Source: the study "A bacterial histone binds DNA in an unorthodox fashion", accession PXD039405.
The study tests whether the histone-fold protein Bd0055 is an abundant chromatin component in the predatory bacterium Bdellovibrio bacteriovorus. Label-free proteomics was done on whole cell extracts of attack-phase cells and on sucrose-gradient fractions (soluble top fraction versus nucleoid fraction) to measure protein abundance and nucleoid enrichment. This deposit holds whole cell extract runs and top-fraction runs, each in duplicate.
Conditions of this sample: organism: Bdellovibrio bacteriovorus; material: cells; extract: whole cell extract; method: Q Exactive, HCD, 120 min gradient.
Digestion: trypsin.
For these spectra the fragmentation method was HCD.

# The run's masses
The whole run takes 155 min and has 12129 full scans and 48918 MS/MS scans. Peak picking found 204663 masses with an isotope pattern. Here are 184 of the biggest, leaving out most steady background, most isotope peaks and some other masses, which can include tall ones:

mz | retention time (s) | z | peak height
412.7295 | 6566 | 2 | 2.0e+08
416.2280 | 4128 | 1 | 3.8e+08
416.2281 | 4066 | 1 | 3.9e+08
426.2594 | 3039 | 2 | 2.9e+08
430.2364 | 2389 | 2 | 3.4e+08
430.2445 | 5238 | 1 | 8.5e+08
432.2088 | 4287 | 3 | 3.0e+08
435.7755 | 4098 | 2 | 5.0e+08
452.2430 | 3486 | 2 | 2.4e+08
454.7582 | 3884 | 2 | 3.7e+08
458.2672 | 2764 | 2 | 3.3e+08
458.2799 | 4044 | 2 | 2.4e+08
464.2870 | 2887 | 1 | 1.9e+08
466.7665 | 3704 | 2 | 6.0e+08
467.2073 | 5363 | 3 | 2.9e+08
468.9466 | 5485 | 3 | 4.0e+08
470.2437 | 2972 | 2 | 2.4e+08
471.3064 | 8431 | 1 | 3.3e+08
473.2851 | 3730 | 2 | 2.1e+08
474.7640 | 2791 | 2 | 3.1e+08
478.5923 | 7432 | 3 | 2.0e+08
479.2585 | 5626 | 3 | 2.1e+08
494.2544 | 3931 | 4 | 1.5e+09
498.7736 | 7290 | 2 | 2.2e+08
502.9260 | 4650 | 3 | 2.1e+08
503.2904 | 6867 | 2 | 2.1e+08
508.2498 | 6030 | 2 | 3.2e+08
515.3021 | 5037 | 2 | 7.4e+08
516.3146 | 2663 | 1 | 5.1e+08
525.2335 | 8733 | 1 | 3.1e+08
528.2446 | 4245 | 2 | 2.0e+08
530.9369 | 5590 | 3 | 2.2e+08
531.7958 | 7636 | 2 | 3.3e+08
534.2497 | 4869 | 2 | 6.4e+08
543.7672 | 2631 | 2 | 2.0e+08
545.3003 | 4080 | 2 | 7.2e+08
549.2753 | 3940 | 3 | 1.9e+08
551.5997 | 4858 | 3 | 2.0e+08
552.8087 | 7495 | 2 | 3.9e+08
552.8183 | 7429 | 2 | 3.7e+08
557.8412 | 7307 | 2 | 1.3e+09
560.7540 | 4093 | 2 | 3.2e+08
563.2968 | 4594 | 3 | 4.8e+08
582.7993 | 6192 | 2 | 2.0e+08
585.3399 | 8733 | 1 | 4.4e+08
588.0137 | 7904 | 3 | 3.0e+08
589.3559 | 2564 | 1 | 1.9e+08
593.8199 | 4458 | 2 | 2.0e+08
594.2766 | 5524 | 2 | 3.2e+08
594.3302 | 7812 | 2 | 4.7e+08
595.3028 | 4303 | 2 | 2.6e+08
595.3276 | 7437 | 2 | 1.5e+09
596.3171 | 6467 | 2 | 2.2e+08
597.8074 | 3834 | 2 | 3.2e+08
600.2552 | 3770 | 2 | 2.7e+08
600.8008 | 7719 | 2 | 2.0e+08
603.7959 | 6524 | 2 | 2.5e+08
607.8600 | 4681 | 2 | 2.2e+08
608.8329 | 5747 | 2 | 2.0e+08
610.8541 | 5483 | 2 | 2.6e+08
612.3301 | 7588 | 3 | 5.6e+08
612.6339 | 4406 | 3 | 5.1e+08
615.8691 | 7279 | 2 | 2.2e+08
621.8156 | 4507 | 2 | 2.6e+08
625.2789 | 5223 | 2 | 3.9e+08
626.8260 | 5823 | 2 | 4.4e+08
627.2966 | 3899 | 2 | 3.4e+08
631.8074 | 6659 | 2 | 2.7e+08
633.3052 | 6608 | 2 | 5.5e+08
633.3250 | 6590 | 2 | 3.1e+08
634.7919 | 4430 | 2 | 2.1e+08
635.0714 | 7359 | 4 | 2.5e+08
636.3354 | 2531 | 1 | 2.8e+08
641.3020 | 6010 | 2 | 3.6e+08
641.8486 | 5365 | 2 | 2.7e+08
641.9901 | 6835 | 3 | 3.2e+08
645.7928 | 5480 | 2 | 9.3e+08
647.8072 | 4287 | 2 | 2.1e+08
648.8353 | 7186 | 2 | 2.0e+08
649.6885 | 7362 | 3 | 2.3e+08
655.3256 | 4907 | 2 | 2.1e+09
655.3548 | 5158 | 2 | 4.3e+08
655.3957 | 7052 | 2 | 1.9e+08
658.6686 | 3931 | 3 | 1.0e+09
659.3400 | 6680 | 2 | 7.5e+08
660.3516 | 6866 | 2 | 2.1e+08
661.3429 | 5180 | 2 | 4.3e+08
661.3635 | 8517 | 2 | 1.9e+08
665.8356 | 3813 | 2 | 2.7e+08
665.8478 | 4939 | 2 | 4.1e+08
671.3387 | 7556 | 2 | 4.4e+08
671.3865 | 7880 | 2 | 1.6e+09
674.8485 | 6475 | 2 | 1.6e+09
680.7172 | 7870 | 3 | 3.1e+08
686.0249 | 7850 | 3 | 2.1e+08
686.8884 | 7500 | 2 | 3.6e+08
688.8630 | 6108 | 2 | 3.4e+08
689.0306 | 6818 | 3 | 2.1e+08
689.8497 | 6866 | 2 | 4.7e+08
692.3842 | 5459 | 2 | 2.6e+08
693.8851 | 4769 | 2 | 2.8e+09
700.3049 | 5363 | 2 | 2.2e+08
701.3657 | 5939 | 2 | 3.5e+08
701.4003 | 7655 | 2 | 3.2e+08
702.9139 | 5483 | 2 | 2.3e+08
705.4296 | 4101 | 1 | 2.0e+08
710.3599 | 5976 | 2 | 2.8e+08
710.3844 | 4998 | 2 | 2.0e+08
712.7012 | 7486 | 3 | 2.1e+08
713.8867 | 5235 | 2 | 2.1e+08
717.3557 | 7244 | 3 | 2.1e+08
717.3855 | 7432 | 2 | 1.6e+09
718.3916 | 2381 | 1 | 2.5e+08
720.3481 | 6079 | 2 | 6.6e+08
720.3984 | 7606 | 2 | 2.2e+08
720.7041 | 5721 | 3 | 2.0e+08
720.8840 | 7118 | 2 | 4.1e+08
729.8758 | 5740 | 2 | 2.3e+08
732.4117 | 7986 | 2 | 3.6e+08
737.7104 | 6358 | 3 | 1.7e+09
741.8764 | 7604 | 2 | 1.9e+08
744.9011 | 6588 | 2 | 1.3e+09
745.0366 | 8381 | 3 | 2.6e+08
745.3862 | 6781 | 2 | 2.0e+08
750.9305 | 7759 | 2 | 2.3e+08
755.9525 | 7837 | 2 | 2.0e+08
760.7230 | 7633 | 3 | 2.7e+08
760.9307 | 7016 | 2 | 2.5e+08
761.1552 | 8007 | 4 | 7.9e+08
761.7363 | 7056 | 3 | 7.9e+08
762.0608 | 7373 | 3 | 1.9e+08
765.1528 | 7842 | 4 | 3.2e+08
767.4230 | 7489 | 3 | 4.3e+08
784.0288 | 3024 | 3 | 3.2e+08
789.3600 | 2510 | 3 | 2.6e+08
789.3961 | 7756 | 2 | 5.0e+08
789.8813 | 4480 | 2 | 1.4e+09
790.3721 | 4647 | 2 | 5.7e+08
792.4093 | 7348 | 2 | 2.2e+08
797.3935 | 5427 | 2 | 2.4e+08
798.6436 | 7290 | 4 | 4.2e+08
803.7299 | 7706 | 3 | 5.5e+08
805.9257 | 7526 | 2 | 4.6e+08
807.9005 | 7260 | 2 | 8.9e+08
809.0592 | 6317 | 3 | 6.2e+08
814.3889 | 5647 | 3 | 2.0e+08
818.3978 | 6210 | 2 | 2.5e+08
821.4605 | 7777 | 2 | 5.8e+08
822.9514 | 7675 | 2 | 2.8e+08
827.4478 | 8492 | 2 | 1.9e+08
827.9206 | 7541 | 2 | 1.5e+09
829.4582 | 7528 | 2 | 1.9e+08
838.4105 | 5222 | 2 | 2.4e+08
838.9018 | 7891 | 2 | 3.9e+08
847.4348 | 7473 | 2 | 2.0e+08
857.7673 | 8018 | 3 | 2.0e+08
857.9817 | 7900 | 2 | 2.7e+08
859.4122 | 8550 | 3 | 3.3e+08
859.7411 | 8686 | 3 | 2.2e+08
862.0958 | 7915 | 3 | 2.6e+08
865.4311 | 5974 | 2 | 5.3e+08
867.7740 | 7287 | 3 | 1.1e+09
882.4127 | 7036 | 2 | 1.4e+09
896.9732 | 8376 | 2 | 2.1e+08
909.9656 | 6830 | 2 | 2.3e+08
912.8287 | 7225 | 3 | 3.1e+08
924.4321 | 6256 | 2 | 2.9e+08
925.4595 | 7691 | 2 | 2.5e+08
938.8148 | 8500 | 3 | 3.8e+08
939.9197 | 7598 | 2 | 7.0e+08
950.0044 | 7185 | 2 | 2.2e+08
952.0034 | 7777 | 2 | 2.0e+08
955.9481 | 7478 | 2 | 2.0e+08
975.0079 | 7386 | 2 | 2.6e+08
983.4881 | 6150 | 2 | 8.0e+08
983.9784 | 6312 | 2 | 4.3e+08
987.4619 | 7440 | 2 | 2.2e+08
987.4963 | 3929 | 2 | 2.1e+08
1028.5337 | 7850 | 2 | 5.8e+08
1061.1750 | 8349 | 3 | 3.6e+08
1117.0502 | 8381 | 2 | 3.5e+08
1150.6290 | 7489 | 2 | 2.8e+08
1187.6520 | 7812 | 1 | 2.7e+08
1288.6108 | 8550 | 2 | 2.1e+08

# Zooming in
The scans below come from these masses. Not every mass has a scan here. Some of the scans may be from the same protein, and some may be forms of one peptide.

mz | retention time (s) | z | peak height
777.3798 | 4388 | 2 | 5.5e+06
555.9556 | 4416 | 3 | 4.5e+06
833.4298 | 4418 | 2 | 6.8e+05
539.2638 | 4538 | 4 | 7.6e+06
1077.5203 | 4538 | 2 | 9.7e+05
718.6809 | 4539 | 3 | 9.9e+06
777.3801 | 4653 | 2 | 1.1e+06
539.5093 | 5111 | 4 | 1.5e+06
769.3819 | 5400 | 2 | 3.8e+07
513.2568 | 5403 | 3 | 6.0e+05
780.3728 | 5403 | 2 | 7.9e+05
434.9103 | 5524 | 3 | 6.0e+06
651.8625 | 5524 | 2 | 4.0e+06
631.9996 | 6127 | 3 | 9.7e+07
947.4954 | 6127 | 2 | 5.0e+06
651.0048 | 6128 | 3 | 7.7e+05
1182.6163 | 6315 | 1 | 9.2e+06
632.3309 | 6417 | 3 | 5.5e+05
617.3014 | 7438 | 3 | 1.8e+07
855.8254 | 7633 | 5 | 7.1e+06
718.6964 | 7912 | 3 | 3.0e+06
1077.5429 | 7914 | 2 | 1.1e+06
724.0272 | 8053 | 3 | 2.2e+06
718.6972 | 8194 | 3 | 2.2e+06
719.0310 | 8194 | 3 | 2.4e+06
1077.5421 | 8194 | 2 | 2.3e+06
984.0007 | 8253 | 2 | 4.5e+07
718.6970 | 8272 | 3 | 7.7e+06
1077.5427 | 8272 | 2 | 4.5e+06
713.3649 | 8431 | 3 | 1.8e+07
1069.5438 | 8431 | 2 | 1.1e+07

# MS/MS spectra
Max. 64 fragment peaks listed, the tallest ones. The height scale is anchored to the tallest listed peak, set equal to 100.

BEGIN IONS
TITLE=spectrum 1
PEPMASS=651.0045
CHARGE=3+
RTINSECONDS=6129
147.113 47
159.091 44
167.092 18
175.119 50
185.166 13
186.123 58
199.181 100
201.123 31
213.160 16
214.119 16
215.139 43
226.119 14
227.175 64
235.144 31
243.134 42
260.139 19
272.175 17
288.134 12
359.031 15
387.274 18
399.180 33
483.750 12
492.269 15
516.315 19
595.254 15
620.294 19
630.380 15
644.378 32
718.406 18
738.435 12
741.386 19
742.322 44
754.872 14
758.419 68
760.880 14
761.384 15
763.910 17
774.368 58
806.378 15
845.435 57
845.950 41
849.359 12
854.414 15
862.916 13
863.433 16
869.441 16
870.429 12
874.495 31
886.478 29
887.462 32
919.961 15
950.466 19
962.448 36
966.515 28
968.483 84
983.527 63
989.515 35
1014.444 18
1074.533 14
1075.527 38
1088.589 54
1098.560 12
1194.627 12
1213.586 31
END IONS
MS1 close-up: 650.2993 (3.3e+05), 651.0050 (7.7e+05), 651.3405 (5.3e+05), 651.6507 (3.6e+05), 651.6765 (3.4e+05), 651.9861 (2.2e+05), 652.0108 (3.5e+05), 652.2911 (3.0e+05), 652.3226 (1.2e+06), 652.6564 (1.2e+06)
Possible peptides: {"ILFGH[Carbamidomethyl]LDDPQNQELVR": "70%"}
From: Aconitate hydratase A (leuC, Q6MJJ3), if the peptide is right
Matched peaks:
  175.119 y1
  185.166 LV-CO internal
  199.181 a2
  213.160 LV internal
  215.139 EL-CO internal
  226.119 PQ internal
  227.175 b2
  243.134 EL internal
  387.274 y3
  399.180 FGH[Carbamidomethyl] internal
  483.750 y8-NH3++
  492.269 y8++
  516.315 y4
  644.378 y5
  738.435 b6
  741.386 y6-NH3
  758.419 y6
  760.880 y12++
  761.384 y12++ 13C
  774.368 b13-NH3++
  854.414 y14-NH3++
  862.916 y14++
  869.441 y7-NH3
  886.478 y7
  950.466 b8-H2O
  966.515 y8-NH3
  968.483 b8
  983.527 y8
  1098.560 y9
  1213.586 y10

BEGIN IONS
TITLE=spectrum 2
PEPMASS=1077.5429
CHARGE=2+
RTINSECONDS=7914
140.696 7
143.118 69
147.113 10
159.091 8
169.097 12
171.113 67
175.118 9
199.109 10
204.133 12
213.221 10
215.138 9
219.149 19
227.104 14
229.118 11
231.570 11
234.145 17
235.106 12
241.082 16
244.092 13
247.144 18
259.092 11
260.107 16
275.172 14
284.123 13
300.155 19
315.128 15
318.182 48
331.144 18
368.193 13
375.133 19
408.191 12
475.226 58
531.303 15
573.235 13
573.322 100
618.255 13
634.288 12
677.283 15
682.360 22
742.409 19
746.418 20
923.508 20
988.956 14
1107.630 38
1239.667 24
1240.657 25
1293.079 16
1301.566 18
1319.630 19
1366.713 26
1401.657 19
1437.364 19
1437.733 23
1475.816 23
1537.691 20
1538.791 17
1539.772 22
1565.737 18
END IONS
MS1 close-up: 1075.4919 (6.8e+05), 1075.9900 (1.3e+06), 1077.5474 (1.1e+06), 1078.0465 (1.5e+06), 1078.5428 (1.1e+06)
Possible peptides: {"VAMQDATAQMALLQFM[Oxidation]LAGK": "99%"}
From: Aconitate hydratase A (leuC, Q6MJJ3)
Matched peaks:
  143.118 a2
  147.113 y1
  171.113 b2
  204.133 y2
  275.172 y3
  315.128 QDA internal
  331.144 AMQ internal
  375.133 MQD internal
  682.360 y6
  746.418 y7-CH4SO
  923.508 y8
  1107.630 y10
  1366.713 y12
  1437.733 y13
  1538.791 y14

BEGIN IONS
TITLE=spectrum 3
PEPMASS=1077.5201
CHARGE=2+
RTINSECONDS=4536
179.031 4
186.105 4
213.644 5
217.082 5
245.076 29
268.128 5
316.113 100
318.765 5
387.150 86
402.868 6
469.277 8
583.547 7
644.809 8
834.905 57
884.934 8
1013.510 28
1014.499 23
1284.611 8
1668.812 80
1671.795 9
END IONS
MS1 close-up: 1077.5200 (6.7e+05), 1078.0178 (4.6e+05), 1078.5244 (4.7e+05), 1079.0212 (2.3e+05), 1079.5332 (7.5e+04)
Possible peptides: {"DEAAVPSTVHC[Carbamidomethyl]DHLIQAYK": "90%"}
From: Aconitate hydratase A (leuC, Q6MJJ3)
Matched peaks:
  217.082 a2
  245.076 b2
  316.113 b3
  387.150 b4
  834.905 y14++
  1284.611 y10
  1668.812 y14

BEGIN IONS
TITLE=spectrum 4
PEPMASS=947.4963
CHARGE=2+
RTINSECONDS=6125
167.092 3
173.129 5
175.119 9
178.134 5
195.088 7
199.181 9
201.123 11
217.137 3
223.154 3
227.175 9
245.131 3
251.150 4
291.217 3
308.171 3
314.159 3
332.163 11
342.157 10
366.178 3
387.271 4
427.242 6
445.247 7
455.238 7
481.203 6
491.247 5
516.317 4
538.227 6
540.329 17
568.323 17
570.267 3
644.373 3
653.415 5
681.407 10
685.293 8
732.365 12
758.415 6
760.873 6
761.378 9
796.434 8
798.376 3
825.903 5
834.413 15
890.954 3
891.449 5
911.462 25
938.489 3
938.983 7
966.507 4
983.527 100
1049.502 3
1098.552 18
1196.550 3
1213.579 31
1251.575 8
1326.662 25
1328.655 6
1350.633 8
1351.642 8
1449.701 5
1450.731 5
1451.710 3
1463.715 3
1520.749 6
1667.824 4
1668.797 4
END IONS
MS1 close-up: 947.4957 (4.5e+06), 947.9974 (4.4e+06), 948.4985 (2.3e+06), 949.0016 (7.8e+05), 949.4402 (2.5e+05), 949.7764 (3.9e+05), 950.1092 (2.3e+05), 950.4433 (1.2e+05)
Possible peptides: {"ILFGHLDDPQNQELVR": "99%"}
From: Aconitate hydratase A (leuC, Q6MJJ3)
Matched peaks:
  167.092 GH-CO internal
  175.119 y1
  195.088 GH internal
  199.181 a2
  223.154 HL-CO internal
  227.175 b2
  251.150 HL internal
  308.171 GHL internal
  342.157 FGH internal
  366.178 HLD internal
  387.271 y3
  455.238 LFGH internal
  481.203 HLDD internal
  516.317 y4
  540.329 a5
  568.323 b5
  644.373 y5
  653.415 a6
  681.407 b6
  732.365 y12++
  758.415 y6
  760.873 y13++
  761.378 y13++ 13C
  796.434 b7
  825.903 y14-NH3++
  834.413 y14++
  890.954 y15++
  891.449 y15++ 13C
  911.462 b8
  938.489 precursor-H2O++
  938.983 precursor-NH3++
  966.507 y8-NH3
  983.527 y8
  1098.552 y9
  1196.550 y10-NH3
  1213.579 y10
  1326.662 y11
  1463.715 y12
  1520.749 y13
  1667.824 y14
Likely co-fragmented peptide: TVMIVVSDSQETIENTK, charge 2, m/z 947.47; its peaks: b2 201.123, b3 332.163, b4 445.247, y4 491.247, y11 1251.575, y12 1350.633, y13 1449.701

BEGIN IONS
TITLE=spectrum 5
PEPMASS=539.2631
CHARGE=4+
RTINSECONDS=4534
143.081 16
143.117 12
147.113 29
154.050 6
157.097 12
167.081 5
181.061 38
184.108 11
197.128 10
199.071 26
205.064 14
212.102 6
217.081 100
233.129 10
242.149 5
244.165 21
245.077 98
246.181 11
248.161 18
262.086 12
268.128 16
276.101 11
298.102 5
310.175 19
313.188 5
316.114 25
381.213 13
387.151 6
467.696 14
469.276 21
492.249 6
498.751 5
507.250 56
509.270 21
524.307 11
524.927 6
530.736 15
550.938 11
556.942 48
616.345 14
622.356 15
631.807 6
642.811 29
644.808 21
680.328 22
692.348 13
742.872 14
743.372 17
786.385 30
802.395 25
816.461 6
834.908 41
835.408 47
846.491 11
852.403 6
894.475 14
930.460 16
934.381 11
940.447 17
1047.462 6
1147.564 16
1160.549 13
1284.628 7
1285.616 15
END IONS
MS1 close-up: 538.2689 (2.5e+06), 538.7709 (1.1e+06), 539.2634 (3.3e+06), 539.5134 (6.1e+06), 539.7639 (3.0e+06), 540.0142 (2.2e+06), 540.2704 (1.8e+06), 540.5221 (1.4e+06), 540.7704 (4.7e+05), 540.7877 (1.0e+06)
Same neutral mass as scan 3, at another charge and at about the same time. Recurring here: that scan's b2, b3, b4, y10 and y14++.
Possible peptides: {"DEAAVPSTVHC[Carbamidomethyl]DHLIQAYK": "99%"}
From: Aconitate hydratase A (leuC, Q6MJJ3)
Matched peaks:
  143.081 AA internal
  147.113 y1
  197.128 VP internal
  217.081 a2
  242.149 IQ internal
  245.077 b2
  298.102 b3-H2O
  310.175 y2
  313.188 IQA internal
  316.114 b3
  381.213 y3
  387.151 b4
  492.249 y4-NH3
  509.270 y4
  556.942 y14+++
  622.356 y5
  642.811 y10++
  692.348 y11++
  742.872 y12++
  743.372 y12++ 13C
  786.385 y13++
  834.908 y14++
  835.408 y14++ 13C
  852.403 b9-H2O
  1147.564 y9
  1284.628 y10

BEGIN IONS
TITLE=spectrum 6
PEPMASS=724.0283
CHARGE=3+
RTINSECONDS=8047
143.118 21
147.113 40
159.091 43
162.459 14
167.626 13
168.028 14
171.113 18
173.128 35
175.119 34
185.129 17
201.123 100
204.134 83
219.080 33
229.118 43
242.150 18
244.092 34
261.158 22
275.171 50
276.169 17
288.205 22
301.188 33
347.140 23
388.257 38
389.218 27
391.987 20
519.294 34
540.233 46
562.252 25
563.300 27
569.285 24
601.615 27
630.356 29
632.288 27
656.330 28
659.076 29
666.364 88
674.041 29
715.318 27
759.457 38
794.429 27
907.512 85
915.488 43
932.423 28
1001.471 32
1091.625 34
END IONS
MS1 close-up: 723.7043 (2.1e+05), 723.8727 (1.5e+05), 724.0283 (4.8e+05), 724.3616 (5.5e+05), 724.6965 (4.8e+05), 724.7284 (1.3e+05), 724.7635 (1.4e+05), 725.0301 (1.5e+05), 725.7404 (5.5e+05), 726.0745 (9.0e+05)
Relative to scan 2, the neutral mass is about 15.99 Da heavier. Shared peaks include that scan's b2, y1, y2 and y3.
Possible peptides: {"VAM[Oxidation]QDATAQM[Oxidation]ALLQFMLAGK": "99%"}
From: Aconitate hydratase A (leuC, Q6MJJ3)
Matched peaks:
  143.118 a2
  147.113 y1
  171.113 b2
  204.134 y2
  242.150 LAG internal
  275.171 y3
  347.140 AM[Oxidation]Q internal
  388.257 y4
  389.218 LQF internal
  519.294 y5
  666.364 y6
  715.318 b7-H2O
  794.429 y7
  907.512 y8
  932.423 b9
  1091.625 y10

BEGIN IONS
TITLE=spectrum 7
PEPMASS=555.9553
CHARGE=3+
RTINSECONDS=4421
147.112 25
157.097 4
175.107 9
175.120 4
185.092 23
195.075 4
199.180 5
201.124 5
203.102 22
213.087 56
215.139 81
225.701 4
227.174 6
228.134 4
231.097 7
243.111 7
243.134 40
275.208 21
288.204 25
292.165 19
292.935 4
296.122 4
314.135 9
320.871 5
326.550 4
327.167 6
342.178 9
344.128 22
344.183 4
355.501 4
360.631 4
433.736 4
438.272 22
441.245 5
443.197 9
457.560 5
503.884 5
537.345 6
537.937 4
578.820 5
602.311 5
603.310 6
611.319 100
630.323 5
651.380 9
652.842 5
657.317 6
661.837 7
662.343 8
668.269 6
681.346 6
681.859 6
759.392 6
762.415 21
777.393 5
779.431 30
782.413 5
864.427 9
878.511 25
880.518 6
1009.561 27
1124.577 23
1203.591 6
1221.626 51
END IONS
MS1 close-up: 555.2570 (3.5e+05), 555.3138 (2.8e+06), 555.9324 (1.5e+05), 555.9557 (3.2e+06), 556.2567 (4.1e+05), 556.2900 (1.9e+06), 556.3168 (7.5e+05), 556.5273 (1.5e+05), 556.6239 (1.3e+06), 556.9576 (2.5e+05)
Possible peptides: {"IETTPDMVQNVYKK": "99%"}
From: Aconitate hydratase A (leuC, Q6MJJ3)
Matched peaks:
  147.112 y1
  175.107 TT-CO internal
  185.092 PD-CO internal
  203.102 TT internal
  213.087 PD internal
  215.139 a2
  228.134 VQ internal
  231.097 ET internal
  243.111 QN internal
  243.134 b2
  275.208 y2
  292.165 YK internal
  296.122 TPD-H2O internal
  314.135 TPD internal
  342.178 VQN internal
  344.128 PDM internal
  344.183 b3
  438.272 y3
  441.245 VQNV internal
  443.197 PDMV internal
  537.345 y4
  602.311 y10-H2O++
  611.319 y10++
  651.380 y5
  652.842 y11-H2O++
  657.317 b6
  661.837 y11++
  662.343 y11++ 13C
  762.415 y6-NH3
  779.431 y6
  878.511 y7
  1009.561 y8
  1124.577 y9
  1221.626 y10

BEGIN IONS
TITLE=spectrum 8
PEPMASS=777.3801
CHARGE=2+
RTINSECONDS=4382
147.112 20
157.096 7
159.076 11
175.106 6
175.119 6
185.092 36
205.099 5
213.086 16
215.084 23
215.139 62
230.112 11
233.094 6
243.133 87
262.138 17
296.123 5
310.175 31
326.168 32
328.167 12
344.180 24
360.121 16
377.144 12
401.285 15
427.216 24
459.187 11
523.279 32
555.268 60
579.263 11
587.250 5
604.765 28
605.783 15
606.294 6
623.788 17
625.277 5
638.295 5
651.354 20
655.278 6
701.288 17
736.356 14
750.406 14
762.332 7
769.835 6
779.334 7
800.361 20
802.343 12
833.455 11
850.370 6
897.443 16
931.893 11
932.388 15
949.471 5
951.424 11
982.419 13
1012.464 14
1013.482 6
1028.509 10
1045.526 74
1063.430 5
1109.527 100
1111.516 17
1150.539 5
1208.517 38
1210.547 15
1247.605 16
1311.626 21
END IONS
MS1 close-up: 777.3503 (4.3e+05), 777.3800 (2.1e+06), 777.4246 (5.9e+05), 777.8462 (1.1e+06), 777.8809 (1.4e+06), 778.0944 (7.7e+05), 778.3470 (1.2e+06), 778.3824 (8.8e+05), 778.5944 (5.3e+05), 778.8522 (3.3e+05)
Compared with scan 7, the neutral mass is about 112.10 Da lighter. Recurring here: that scan's b2, b3 and y1. Moved by the same mass, divided by the ion's charge: scan 7's y8 to 897.443 (y7 here), y9 to 1012.464 (y8 here), y10 to 1109.527 (y9 here), y10++ to 555.268 (y9++ here), y11++ to 605.783 (y10++ here).
Possible peptides: {"IETTPDM[Oxidation]VQNVYK": "99%"}
From: Aconitate hydratase A (leuC, Q6MJJ3)
Matched peaks:
  147.112 y1
  185.092 PD-CO internal
  213.086 PD internal
  215.139 a2
  243.133 b2
  310.175 y2
  326.168 b3-H2O
  344.180 b3
  360.121 PDM[Oxidation] internal
  427.216 b4-H2O
  459.187 PDM[Oxidation]V internal
  523.279 y4
  555.268 y9++
  587.250 PDM[Oxidation]VQ internal
  605.783 y10++
  651.354 y5
  701.288 PDM[Oxidation]VQN internal
  750.406 y6
  897.443 y7
  1012.464 y8
  1045.526 y9-CH4SO
  1109.527 y9
  1311.626 y11
Likely co-fragmented peptide: SAAAVDDHGPTTPHMDMQPPTTAEASTEDK, charge 4, m/z 777.84; its peaks: b2 159.076, b3 230.112, y2 262.138, y5 579.263, y7 779.334, y8 850.370, y9 951.424

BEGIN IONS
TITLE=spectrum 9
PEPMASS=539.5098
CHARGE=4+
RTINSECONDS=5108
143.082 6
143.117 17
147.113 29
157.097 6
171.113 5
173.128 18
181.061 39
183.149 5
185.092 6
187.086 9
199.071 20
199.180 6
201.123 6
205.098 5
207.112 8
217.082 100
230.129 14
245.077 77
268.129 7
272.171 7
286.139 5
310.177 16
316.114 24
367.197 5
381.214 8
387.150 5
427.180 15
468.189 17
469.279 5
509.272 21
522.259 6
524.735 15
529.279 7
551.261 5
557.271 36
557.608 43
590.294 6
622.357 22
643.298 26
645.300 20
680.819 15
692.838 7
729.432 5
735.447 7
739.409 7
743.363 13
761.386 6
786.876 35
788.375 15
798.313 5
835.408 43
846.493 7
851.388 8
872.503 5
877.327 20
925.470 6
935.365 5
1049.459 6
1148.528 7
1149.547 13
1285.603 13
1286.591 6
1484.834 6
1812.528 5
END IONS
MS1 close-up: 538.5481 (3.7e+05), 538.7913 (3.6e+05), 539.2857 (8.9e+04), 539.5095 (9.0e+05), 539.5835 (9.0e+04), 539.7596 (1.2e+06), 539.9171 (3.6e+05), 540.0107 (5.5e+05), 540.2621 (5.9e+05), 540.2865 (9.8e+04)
Possible peptides: no reliable match

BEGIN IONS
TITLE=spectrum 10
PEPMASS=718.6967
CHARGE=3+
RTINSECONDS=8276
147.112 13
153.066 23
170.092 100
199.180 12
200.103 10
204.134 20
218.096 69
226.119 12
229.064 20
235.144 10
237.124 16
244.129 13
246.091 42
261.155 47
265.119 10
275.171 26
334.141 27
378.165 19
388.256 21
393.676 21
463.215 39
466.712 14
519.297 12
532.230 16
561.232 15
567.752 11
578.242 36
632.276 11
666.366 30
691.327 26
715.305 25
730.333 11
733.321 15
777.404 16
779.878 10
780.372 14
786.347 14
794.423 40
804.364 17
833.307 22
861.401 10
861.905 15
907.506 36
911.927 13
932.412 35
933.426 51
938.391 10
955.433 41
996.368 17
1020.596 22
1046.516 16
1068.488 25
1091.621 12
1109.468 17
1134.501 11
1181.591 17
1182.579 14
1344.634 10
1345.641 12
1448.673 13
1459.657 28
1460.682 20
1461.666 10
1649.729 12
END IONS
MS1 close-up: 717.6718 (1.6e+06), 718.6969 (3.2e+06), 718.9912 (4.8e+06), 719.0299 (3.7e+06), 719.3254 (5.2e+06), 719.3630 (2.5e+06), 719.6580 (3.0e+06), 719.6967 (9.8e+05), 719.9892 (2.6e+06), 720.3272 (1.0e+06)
The same neutral mass as scan 2, in a different charge state, but 6 min later. A modification may sit on another residue here, which would move the fragments between the two sites. Shared peaks include scan 2's y1, y2 and y3.
Possible peptides: {"VAM[Oxidation]QDATAQMALLQFMLAGK": "99%"}
From: Aconitate hydratase A (leuC, Q6MJJ3)
Matched peaks:
  147.112 y1
  204.134 y2
  226.119 ATA-H2O internal
  244.129 ATA internal
  275.171 y3
  388.256 y4
  519.297 y5
  561.232 b5
  632.276 b6
  666.366 y6
  715.305 b7-H2O
  733.321 b7
  777.404 y7-NH3
  786.347 b8-H2O
  794.423 y7
  804.364 b8
  907.506 y8
  932.412 b9
  1020.596 y9
  1091.621 y10
  1134.501 b11

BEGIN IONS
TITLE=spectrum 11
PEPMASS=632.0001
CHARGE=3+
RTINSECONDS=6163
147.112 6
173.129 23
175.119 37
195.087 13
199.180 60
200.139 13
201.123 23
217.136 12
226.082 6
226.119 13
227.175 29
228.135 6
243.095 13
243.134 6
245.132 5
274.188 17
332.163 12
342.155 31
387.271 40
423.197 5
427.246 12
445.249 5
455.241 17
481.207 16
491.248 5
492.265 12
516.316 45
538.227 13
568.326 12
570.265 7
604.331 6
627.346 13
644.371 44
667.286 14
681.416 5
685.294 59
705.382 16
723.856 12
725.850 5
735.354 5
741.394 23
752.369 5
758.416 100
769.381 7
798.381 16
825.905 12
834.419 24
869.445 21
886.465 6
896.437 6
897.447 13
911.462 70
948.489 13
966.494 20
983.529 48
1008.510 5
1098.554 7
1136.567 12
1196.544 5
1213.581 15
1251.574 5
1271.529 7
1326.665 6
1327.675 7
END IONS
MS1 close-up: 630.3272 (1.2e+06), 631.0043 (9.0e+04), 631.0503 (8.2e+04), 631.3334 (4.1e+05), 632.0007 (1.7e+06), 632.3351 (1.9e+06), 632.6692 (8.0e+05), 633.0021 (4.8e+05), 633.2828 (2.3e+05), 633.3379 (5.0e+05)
The same neutral mass as scan 4, at another charge. The peaks in common include scan 4's y4, y5, y6, y8, y9, y10, y11 and y14++.
Possible peptides: {"ILFGHLDDPQNQELVR": "99%"}
From: Aconitate hydratase A (leuC, Q6MJJ3)
Matched peaks:
  175.119 y1
  195.087 GH internal
  199.180 a2
  226.119 PQ internal
  227.175 b2
  243.134 EL internal
  274.188 y2
  342.155 FGH internal
  387.271 y3
  423.197 GHLD internal
  455.241 LFGH internal
  481.207 HLDD internal
  492.265 y8++
  516.316 y4
  568.326 b5
  627.346 y5-NH3
  644.371 y5
  681.416 b6
  723.856 y12-NH3++
  741.394 y6-NH3
  752.369 y13-NH3++
  758.416 y6
  825.905 y14-NH3++
  834.419 y14++
  869.445 y7-NH3
  886.465 y7
  911.462 b8
  966.494 y8-NH3
  983.529 y8
  1008.510 b9
  1098.554 y9
  1136.567 b10
  1196.544 y10-NH3
  1213.581 y10
  1326.665 y11
  1327.675 y11 13C

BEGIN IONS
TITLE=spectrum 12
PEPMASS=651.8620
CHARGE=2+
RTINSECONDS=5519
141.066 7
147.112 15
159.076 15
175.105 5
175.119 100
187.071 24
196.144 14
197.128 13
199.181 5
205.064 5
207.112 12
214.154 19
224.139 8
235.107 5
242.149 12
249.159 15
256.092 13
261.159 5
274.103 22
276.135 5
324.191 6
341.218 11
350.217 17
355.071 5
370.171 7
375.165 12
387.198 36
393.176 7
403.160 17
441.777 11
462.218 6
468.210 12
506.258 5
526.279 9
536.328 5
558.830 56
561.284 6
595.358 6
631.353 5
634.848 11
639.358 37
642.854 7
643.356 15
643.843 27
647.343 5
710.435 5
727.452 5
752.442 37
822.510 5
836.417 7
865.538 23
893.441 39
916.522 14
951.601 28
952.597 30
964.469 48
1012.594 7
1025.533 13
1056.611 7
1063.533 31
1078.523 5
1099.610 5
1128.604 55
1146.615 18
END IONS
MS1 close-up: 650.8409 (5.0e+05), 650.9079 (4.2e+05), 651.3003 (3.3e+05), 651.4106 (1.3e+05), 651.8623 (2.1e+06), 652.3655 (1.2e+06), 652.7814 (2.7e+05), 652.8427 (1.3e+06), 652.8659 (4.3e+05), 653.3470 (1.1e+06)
Possible peptides: {"GESFLLLRPDR": "99%"}
From: Aconitate hydratase A (leuC, Q6MJJ3)
Matched peaks:
  159.076 a2
  175.119 y1
  187.071 b2
  207.112 SF-CO internal
  235.107 SF internal
  256.092 b3-H2O
  261.159 FL internal
  274.103 b3
  370.171 y3-NH3
  387.198 y3
  403.160 b4-H2O
  441.777 y7++
  558.830 y9++
  639.358 y5-NH3
  642.854 precursor-H2O++
  647.343 b6
  752.442 y6-NH3
  916.522 b8
  1012.594 y8-NH3
  1128.604 b10
Likely co-fragmented peptide: QLVAGFQVEADK, charge 2, m/z 652.84; its peaks: y1 147.112, b2 242.149, b3 341.218, y4 462.218, y5 561.284, y7 836.417, y8 893.441, y9 964.469

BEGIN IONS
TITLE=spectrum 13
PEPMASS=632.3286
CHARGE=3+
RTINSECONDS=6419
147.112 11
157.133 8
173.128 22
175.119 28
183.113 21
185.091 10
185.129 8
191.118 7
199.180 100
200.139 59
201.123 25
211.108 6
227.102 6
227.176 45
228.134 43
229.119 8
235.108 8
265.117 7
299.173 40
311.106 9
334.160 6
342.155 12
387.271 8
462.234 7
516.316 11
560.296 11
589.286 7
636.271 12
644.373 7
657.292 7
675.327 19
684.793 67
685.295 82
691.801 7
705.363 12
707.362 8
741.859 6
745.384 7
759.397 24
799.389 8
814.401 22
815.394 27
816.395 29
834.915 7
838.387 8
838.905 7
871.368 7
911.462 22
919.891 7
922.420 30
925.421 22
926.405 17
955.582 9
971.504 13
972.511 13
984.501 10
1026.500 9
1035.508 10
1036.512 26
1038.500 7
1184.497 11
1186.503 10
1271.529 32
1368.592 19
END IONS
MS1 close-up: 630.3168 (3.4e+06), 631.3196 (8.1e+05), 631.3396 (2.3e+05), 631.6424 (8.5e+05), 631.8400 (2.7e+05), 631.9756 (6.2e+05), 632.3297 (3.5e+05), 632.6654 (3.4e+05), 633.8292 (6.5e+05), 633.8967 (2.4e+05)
Compared with scan 11, the neutral mass is about 0.99 Da heavier. The peaks in common include that scan's b2, b8, y1, y3, y4 and y5. Shifted by that mass: scan 11's y6 to 759.397, y8 to 984.501.
Possible peptides: {"ILFGHLDDPQN[Deamidated]QELVR": "90%"}
From: Aconitate hydratase A (leuC, Q6MJJ3)
Matched peaks:
  175.119 y1
  199.180 a2
  227.176 b2
  342.155 FGH internal
  387.271 y3
  516.316 y4
  644.373 y5
  759.397 y6
  911.462 b8
  984.501 y8

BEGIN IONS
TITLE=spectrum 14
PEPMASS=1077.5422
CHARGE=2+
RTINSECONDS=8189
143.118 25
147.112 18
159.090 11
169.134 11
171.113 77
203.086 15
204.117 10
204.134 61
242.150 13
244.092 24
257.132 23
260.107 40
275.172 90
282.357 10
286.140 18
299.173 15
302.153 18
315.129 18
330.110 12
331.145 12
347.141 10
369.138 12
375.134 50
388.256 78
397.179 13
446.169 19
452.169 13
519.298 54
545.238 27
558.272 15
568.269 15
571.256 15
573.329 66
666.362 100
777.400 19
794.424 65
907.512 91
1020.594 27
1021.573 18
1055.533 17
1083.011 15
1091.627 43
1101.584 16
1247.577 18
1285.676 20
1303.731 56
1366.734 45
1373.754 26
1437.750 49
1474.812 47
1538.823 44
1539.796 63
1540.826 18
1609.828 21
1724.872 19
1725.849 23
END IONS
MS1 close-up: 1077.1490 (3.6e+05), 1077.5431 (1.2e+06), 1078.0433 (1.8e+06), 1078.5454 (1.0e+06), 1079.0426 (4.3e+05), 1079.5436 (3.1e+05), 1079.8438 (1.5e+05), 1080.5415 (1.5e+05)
The same precursor as scan 2, but 5 min later. A modification may sit on another residue here, which would move the fragments between the two sites. Recurring here: that scan's b2, y1, y2, y3, y12, y13 and y14.
Possible peptides: {"VAMQDATAQM[Oxidation]ALLQFMLAGK": "99%"}
From: Aconitate hydratase A (leuC, Q6MJJ3)
Matched peaks:
  143.118 a2
  147.112 y1
  171.113 b2
  203.086 AM internal
  204.134 y2
  242.150 LQ internal
  244.092 QD internal
  260.107 MQ internal
  275.172 y3
  302.153 b3
  315.129 QDA internal
  331.145 AMQ internal
  347.141 AQM[Oxidation] internal
  375.134 MQD internal
  388.256 y4
  446.169 AMQD internal
  519.298 y5
  545.238 b5
  666.362 y6
  777.400 y7-NH3
  794.424 y7
  907.512 y8
  1020.594 y9
  1091.627 y10
  1247.577 b12
  1366.734 y12
  1373.754 y13-CH4SO
  1437.750 y13
  1474.812 y14-CH4SO
  1538.823 y14
  1609.828 y15
  1724.872 y16

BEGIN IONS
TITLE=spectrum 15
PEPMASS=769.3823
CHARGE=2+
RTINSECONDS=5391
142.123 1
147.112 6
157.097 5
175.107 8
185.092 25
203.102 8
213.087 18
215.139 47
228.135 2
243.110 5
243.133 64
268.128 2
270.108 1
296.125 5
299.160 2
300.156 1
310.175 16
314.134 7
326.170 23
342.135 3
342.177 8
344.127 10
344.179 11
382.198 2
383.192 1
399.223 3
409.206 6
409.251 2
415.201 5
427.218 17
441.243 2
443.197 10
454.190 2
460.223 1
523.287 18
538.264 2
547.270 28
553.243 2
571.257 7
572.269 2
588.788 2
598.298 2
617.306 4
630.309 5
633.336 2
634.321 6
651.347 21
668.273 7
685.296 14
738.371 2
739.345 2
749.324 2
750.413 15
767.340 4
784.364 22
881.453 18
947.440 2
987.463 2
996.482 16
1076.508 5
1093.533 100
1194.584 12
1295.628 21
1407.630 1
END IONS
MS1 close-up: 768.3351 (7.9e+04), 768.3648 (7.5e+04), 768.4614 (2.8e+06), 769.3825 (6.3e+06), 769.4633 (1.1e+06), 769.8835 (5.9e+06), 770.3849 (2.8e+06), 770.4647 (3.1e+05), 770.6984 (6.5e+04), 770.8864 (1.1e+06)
Relative to scan 8, the neutral mass is about 16.00 Da lighter. The peaks in common include scan 8's b2, b3, y1, y2, y4, y5 and y6. Moved by the same mass, divided by the ion's charge: scan 8's y7 to 881.453, y8 to 996.482, y9 to 1093.533, y9++ to 547.270, y11 to 1295.628.
Possible peptides: {"IETTPDMVQNVYK": "99%"}
From: Aconitate hydratase A (leuC, Q6MJJ3)
Matched peaks:
  147.112 y1
  175.107 TT-CO internal
  185.092 PD-CO internal
  203.102 TT internal
  213.087 PD internal
  215.139 a2
  228.135 VQ internal
  243.110 QN internal
  243.133 b2
  296.125 TPD-H2O internal
  300.156 TTP internal
  310.175 y2
  314.134 TPD internal
  326.170 b3-H2O
  342.177 VQN internal
  344.127 PDM internal
  344.179 b3
  427.218 b4-H2O
  441.243 VQNV internal
  443.197 PDMV internal
  523.287 y4
  538.264 y9-H2O++
  547.270 y9++
  571.257 PDMVQ internal
  588.788 y10-H2O++
  634.321 y5-NH3
  651.347 y5
  685.296 PDMVQN internal
  750.413 y6
  881.453 y7
  996.482 y8
  1076.508 y9-NH3
  1093.533 y9
  1194.584 y10
  1295.628 y11

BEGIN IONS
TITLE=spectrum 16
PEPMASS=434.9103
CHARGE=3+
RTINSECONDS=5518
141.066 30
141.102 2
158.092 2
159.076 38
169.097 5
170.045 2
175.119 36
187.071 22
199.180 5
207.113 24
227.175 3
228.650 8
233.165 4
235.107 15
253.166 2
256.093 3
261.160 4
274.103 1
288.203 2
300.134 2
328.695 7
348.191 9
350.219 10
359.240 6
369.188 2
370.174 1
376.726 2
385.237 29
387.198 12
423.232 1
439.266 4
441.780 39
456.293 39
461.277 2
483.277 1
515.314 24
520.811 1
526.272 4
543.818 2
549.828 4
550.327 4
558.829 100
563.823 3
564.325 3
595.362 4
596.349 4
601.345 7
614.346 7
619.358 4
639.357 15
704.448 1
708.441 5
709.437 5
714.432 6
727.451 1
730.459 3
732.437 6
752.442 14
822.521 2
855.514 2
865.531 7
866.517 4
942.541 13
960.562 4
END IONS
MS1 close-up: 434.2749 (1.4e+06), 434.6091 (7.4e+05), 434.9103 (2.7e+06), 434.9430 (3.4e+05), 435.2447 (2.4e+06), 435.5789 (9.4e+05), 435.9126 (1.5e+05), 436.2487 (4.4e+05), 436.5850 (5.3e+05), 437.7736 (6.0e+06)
The same neutral mass as scan 12, at another charge and at about the same time. The peaks in common include that scan's b2, b3, y1, y3, y7++ and y9++.
Possible peptides: {"GESFLLLRPDR": "99%"}
From: Aconitate hydratase A (leuC, Q6MJJ3)
Matched peaks:
  158.092 y1-NH3
  159.076 a2
  175.119 y1
  187.071 b2
  199.180 LL-CO internal
  207.113 SF-CO internal
  227.175 LL internal
  233.165 FL-CO internal
  235.107 SF internal
  256.093 b3-H2O
  261.160 FL internal
  274.103 b3
  328.695 y5++
  348.191 SFL internal
  369.188 y3-H2O
  370.174 y3-NH3
  376.726 y6-NH3++
  385.237 y6++
  387.198 y3
  441.780 y7++
  461.277 SFLL internal
  515.314 y8++
  526.272 y4-NH3
  549.828 y9-H2O++
  550.327 y9-H2O++ 13C
  558.829 y9++
  614.346 y10-H2O++
  639.357 y5-NH3
  752.442 y6-NH3
  865.531 y7-NH3

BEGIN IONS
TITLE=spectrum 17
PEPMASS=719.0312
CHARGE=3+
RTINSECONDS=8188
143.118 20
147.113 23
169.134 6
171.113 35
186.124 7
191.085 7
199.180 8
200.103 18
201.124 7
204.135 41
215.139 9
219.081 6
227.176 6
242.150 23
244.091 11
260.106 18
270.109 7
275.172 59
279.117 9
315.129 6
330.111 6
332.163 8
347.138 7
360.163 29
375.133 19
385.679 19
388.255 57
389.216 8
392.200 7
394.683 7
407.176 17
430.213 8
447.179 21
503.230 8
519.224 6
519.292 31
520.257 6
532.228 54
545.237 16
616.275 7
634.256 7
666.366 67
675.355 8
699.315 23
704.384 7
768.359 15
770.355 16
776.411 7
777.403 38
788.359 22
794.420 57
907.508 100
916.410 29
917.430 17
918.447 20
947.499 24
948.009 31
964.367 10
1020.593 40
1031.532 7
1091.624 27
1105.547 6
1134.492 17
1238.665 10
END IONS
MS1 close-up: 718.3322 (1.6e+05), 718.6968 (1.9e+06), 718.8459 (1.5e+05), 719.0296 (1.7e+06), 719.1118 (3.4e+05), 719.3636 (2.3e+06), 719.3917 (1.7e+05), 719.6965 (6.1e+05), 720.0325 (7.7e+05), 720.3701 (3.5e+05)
Possible peptides: {"VAMQDATAQM[Oxidation]ALLQFMLAGK selected as M+1": "99%"}
From: Aconitate hydratase A (leuC, Q6MJJ3)
Matched peaks:
  143.118 a2
  147.113 y1
  171.113 b2
  186.124 y2-H2O
  191.085 M[Oxidation]A-CO internal
  199.180 LL-CO internal
  200.103 AQ internal
  204.135 y2
  219.081 M[Oxidation]A internal
  227.176 LL internal
  242.150 LQ internal
  244.091 QD internal
  260.106 MQ internal
  275.172 y3
  279.117 FM internal
  315.129 QDA internal
  332.163 M[Oxidation]AL internal
  347.138 AQM[Oxidation] internal
  375.133 MQD internal
  388.255 y4
  389.216 LQF internal
  392.200 FML internal
  407.176 QFM internal
  430.213 b4
  519.292 y5
  520.257 LQFM internal
  545.237 b5
  616.275 b6
  666.366 y6
  675.355 y12-NH3++
  699.315 b7-H2O
  770.355 b8-H2O
  777.403 y7-NH3
  788.359 b8
  794.420 y7
  907.508 y8
  916.410 b9
  918.447 y17-NH3++
  1020.593 y9
  1091.624 y10
  1134.492 b11
  1238.665 y11

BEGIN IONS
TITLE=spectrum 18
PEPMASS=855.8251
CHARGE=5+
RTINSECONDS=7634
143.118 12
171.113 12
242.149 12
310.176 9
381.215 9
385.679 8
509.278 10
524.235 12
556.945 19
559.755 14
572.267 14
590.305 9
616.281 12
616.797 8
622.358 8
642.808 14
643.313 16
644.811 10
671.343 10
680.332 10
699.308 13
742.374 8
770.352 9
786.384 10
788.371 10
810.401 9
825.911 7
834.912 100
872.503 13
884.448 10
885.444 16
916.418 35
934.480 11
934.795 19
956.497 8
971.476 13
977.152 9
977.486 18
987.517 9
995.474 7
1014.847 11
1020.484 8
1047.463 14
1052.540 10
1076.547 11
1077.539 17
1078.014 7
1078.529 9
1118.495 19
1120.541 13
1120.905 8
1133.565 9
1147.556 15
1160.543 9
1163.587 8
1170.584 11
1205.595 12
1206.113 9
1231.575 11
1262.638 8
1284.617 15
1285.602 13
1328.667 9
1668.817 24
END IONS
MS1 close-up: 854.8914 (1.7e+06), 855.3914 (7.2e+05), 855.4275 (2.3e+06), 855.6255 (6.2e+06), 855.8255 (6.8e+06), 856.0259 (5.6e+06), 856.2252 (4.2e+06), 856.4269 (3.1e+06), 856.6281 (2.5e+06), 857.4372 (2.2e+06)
Possible peptides: {"VAMQDATAQMALLQFMLAGKDEAAVPSTVHC[Carbamidomethyl]DHLIQAYK selected as M+2": "99%"}
From: Aconitate hydratase A (leuC, Q6MJJ3)
Matched peaks:
  143.118 a2
  171.113 b2
  242.149 LQ internal
  310.176 y2
  381.215 y3
  509.278 y4
  556.945 y14+++
  616.281 b6
  622.358 y5
  642.808 y10++
  643.313 y10++ 13C
  680.332 y18+++
  699.308 b7-H2O
  770.352 b8-H2O
  786.384 y13++
  788.371 b8
  825.911 y14-H2O++
  834.912 y14++
  872.503 y7
  884.448 y15++
  885.444 y24+++
  916.418 b9
  934.480 y25+++
  977.152 y26+++
  977.486 y26+++ 13C
  987.517 y8
  1014.847 y27+++
  1047.463 b10
  1052.540 y28+++
  1077.539 y19++
  1118.495 b11
  1147.556 y9
  1205.595 y22++
  1231.575 b12
  1284.617 y10
  1668.817 y14

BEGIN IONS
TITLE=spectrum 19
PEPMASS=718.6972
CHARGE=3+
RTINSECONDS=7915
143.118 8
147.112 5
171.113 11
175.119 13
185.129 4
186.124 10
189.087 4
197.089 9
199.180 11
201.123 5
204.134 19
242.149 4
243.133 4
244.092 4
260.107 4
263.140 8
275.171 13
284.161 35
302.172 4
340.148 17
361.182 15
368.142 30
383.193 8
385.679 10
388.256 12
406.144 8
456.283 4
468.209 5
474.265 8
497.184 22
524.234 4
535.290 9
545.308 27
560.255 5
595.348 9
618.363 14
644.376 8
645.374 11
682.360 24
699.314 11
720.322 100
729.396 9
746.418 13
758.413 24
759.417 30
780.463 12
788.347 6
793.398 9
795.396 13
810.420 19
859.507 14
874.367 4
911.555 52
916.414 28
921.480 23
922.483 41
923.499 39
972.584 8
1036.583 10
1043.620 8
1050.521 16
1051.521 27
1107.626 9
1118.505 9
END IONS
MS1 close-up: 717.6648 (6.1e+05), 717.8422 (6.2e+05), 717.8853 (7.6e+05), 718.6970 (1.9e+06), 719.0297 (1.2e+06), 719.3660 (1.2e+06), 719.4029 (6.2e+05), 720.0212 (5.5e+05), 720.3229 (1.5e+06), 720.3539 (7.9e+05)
Same neutral mass as scan 14, at another charge, but 5 min earlier. A modification may sit on another residue here, which would move the fragments between the two sites. Recurring here: that scan's b2, y1, y2, y3 and y4.
Possible peptides: {"VAMQDATAQMALLQFM[Oxidation]LAGK": "99%"}
From: Aconitate hydratase A (leuC, Q6MJJ3)
Matched peaks:
  143.118 a2
  147.112 y1
  171.113 b2
  186.124 y2-H2O
  204.134 y2
  242.149 LAG internal
  275.171 y3
  388.256 y4
  535.290 y5
  618.363 y6-CH4SO
  682.360 y6
  699.314 b7-H2O
  746.418 y7-CH4SO
  788.347 b8
  793.398 y7-NH3
  810.420 y7
  859.507 y8-CH4SO
  916.414 b9
  923.499 y8
  972.584 y9-CH4SO
  1036.583 y9
  1043.620 y10-CH4SO
  1107.626 y10
  1118.505 b11

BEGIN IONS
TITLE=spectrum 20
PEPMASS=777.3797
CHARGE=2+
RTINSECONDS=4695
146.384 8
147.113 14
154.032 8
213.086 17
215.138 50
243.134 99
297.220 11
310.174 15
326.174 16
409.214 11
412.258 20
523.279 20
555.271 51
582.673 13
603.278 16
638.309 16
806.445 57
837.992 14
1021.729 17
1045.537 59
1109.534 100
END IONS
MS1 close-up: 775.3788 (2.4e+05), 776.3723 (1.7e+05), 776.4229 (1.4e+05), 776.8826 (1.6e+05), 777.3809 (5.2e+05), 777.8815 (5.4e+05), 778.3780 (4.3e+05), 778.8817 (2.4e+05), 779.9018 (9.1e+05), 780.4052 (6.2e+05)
Same precursor as scan 8, but 5 min later. Recurring here: scan 8's b2, y1, y2, y4, y9 and y9++.
Possible peptides: {"IETTPDM[Oxidation]VQNVYK": "90%"}
From: Aconitate hydratase A (leuC, Q6MJJ3)
Matched peaks:
  147.113 y1
  213.086 PD internal
  215.138 a2
  243.134 b2
  310.174 y2
  326.174 b3-H2O
  523.279 y4
  555.271 y9++
  1045.537 y9-CH4SO
  1109.534 y9

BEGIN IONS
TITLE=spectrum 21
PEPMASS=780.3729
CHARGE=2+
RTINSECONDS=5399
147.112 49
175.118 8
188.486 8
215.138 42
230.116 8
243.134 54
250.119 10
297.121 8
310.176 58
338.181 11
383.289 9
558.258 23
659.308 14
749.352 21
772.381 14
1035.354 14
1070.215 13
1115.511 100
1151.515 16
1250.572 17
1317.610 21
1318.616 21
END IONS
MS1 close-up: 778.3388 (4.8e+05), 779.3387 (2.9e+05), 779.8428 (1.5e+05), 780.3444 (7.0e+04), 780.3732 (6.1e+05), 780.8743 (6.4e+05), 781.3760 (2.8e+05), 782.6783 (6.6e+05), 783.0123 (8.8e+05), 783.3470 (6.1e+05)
Possible peptides: {"IETTPDMVQNVYK and a sodium ion in place of a proton (+21.982 Da), position not fixed by the fragments": "40%"}
From: Aconitate hydratase A (leuC, Q6MJJ3), if the peptide is right
Matched peaks:
  147.112 y1
  215.138 a2
  243.134 b2
  310.176 y2
  558.258 y9++
  659.308 y11++
  1115.511 y9
  1151.515 b10
  1250.572 b11
  1317.610 y11
  1318.616 y11 13C

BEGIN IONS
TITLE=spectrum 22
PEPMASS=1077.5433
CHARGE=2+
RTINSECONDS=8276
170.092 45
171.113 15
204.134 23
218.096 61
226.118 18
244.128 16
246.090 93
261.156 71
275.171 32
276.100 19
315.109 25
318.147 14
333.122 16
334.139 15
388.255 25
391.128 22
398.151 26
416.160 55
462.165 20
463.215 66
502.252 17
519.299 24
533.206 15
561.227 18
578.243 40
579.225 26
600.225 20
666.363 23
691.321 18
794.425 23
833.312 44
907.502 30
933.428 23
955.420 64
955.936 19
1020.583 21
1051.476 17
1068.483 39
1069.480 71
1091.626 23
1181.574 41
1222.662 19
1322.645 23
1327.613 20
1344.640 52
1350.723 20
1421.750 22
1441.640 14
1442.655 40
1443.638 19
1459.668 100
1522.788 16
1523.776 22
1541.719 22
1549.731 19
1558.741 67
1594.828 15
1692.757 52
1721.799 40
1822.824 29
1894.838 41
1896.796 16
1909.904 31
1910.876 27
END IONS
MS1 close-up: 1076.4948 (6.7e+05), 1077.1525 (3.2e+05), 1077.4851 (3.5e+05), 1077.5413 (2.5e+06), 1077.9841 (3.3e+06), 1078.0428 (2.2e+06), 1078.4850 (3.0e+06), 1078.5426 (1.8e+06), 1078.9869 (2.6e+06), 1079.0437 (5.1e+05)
The same precursor as scan 2, but 6 min later. A modification may sit on another residue here, which would move the fragments between the two sites. Shared peaks include that scan's b2, y2 and y3.
Possible peptides: {"VAM[Oxidation]QDATAQMALLQFMLAGK": "99%"}
From: Aconitate hydratase A (leuC, Q6MJJ3)
Matched peaks:
  171.113 b2
  204.134 y2
  275.171 y3
  318.147 b3
  388.255 y4
  519.299 y5
  561.227 b5
  666.363 y6
  794.425 y7
  907.502 y8
  1020.583 y9
  1091.626 y10
  1222.662 y11
  1350.723 y12
  1421.750 y13
  1522.788 y14

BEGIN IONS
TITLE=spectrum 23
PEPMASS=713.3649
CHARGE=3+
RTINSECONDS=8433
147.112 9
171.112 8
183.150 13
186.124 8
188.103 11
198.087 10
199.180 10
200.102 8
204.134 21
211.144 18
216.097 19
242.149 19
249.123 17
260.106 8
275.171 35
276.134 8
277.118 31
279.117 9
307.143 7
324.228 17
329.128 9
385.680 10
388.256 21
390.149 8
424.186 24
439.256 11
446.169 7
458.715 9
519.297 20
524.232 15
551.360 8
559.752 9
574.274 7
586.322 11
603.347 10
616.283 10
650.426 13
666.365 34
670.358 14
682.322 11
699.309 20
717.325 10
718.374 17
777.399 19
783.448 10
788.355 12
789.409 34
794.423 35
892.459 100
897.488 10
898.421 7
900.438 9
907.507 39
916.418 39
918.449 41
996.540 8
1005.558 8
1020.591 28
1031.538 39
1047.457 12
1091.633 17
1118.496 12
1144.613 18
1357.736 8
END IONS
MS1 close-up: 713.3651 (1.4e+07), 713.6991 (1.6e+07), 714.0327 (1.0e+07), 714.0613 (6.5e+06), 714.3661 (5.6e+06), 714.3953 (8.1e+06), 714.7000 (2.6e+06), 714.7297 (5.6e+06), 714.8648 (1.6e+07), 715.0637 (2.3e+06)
Against scan 10, the neutral mass is about 16.00 Da lighter. Shared peaks include that scan's y3, y4, y5, y6, y7, y8, y9 and y10. Moved by the same mass: scan 10's b7 to 717.325, b8 to 788.355, b9 to 916.418, b11 to 1118.496.
Possible peptides: {"VAMQDATAQMALLQFMLAGK": "99%"}
From: Aconitate hydratase A (leuC, Q6MJJ3)
Matched peaks:
  147.112 y1
  171.112 b2
  186.124 y2-H2O
  204.134 y2
  242.149 LAG internal
  275.171 y3
  388.256 y4
  446.169 AMQD internal
  519.297 y5
  666.365 y6
  699.309 b7-H2O
  717.325 b7
  777.399 y7-NH3
  788.355 b8
  794.423 y7
  907.507 y8
  916.418 b9
  1020.591 y9
  1047.457 b10
  1091.633 y10
  1118.496 b11

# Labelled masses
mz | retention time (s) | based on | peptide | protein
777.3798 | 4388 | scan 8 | IETTPDM[Oxidation]VQNVYK | leuC
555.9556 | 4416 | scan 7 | IETTPDMVQNVYKK | leuC
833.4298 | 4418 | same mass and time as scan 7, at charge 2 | IETTPDMVQNVYKK | leuC
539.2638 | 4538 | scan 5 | DEAAVPSTVHC[Carbamidomethyl]DHLIQAYK | leuC
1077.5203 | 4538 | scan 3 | DEAAVPSTVHC[Carbamidomethyl]DHLIQAYK | leuC
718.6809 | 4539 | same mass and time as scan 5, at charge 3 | DEAAVPSTVHC[Carbamidomethyl]DHLIQAYK | leuC
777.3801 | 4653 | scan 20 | IETTPDM[Oxidation]VQNVYK | leuC
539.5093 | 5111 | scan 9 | unknown | -
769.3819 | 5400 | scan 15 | IETTPDMVQNVYK | leuC
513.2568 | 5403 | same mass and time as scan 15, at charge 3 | IETTPDMVQNVYK | leuC
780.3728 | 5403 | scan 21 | IETTPDMVQNVYK plus a sodium ion in place of a proton (+21.982 Da), site not determined (only a guess) | leuC, if the peptide is right
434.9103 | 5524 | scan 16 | GESFLLLRPDR | leuC
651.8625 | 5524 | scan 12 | GESFLLLRPDR | leuC
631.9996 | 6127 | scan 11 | ILFGHLDDPQNQELVR | leuC
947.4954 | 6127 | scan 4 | ILFGHLDDPQNQELVR | leuC
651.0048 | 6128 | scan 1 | ILFGH[Carbamidomethyl]LDDPQNQELVR (uncertain) | leuC, if the peptide is right
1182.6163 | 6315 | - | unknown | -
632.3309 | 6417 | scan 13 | ILFGHLDDPQN[Deamidated]QELVR | leuC
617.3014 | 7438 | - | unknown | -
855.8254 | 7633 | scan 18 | VAMQDATAQMALLQFMLAGKDEAAVPSTVHC[Carbamidomethyl]DHLIQAYK selected as M+2 | leuC
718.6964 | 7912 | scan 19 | VAMQDATAQMALLQFM[Oxidation]LAGK | leuC
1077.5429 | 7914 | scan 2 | VAMQDATAQMALLQFM[Oxidation]LAGK | leuC
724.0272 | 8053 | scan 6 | VAM[Oxidation]QDATAQM[Oxidation]ALLQFMLAGK | leuC
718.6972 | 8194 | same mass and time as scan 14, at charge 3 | VAMQDATAQM[Oxidation]ALLQFMLAGK | leuC
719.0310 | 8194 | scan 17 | VAMQDATAQM[Oxidation]ALLQFMLAGK selected as M+1 | leuC
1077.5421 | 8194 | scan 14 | VAMQDATAQM[Oxidation]ALLQFMLAGK | leuC
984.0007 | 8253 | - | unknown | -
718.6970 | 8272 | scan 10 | VAM[Oxidation]QDATAQMALLQFMLAGK | leuC
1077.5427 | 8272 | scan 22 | VAM[Oxidation]QDATAQMALLQFMLAGK | leuC
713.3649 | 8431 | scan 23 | VAMQDATAQMALLQFMLAGK | leuC
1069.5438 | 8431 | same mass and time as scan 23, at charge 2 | VAMQDATAQMALLQFMLAGK | leuC

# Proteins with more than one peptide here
- Scans 2, 3, 4, 5, 6, 7, 8, 10, 11, 12, 13, 14, 15, 16, 17, 18, 19, 20, 22 and 23: 7 peptides of Aconitate hydratase A (leuC, Q6MJJ3). These scans cover residues 5-18 and 40-105 of its 752 residues. Scans 1 and 21 may belong here too.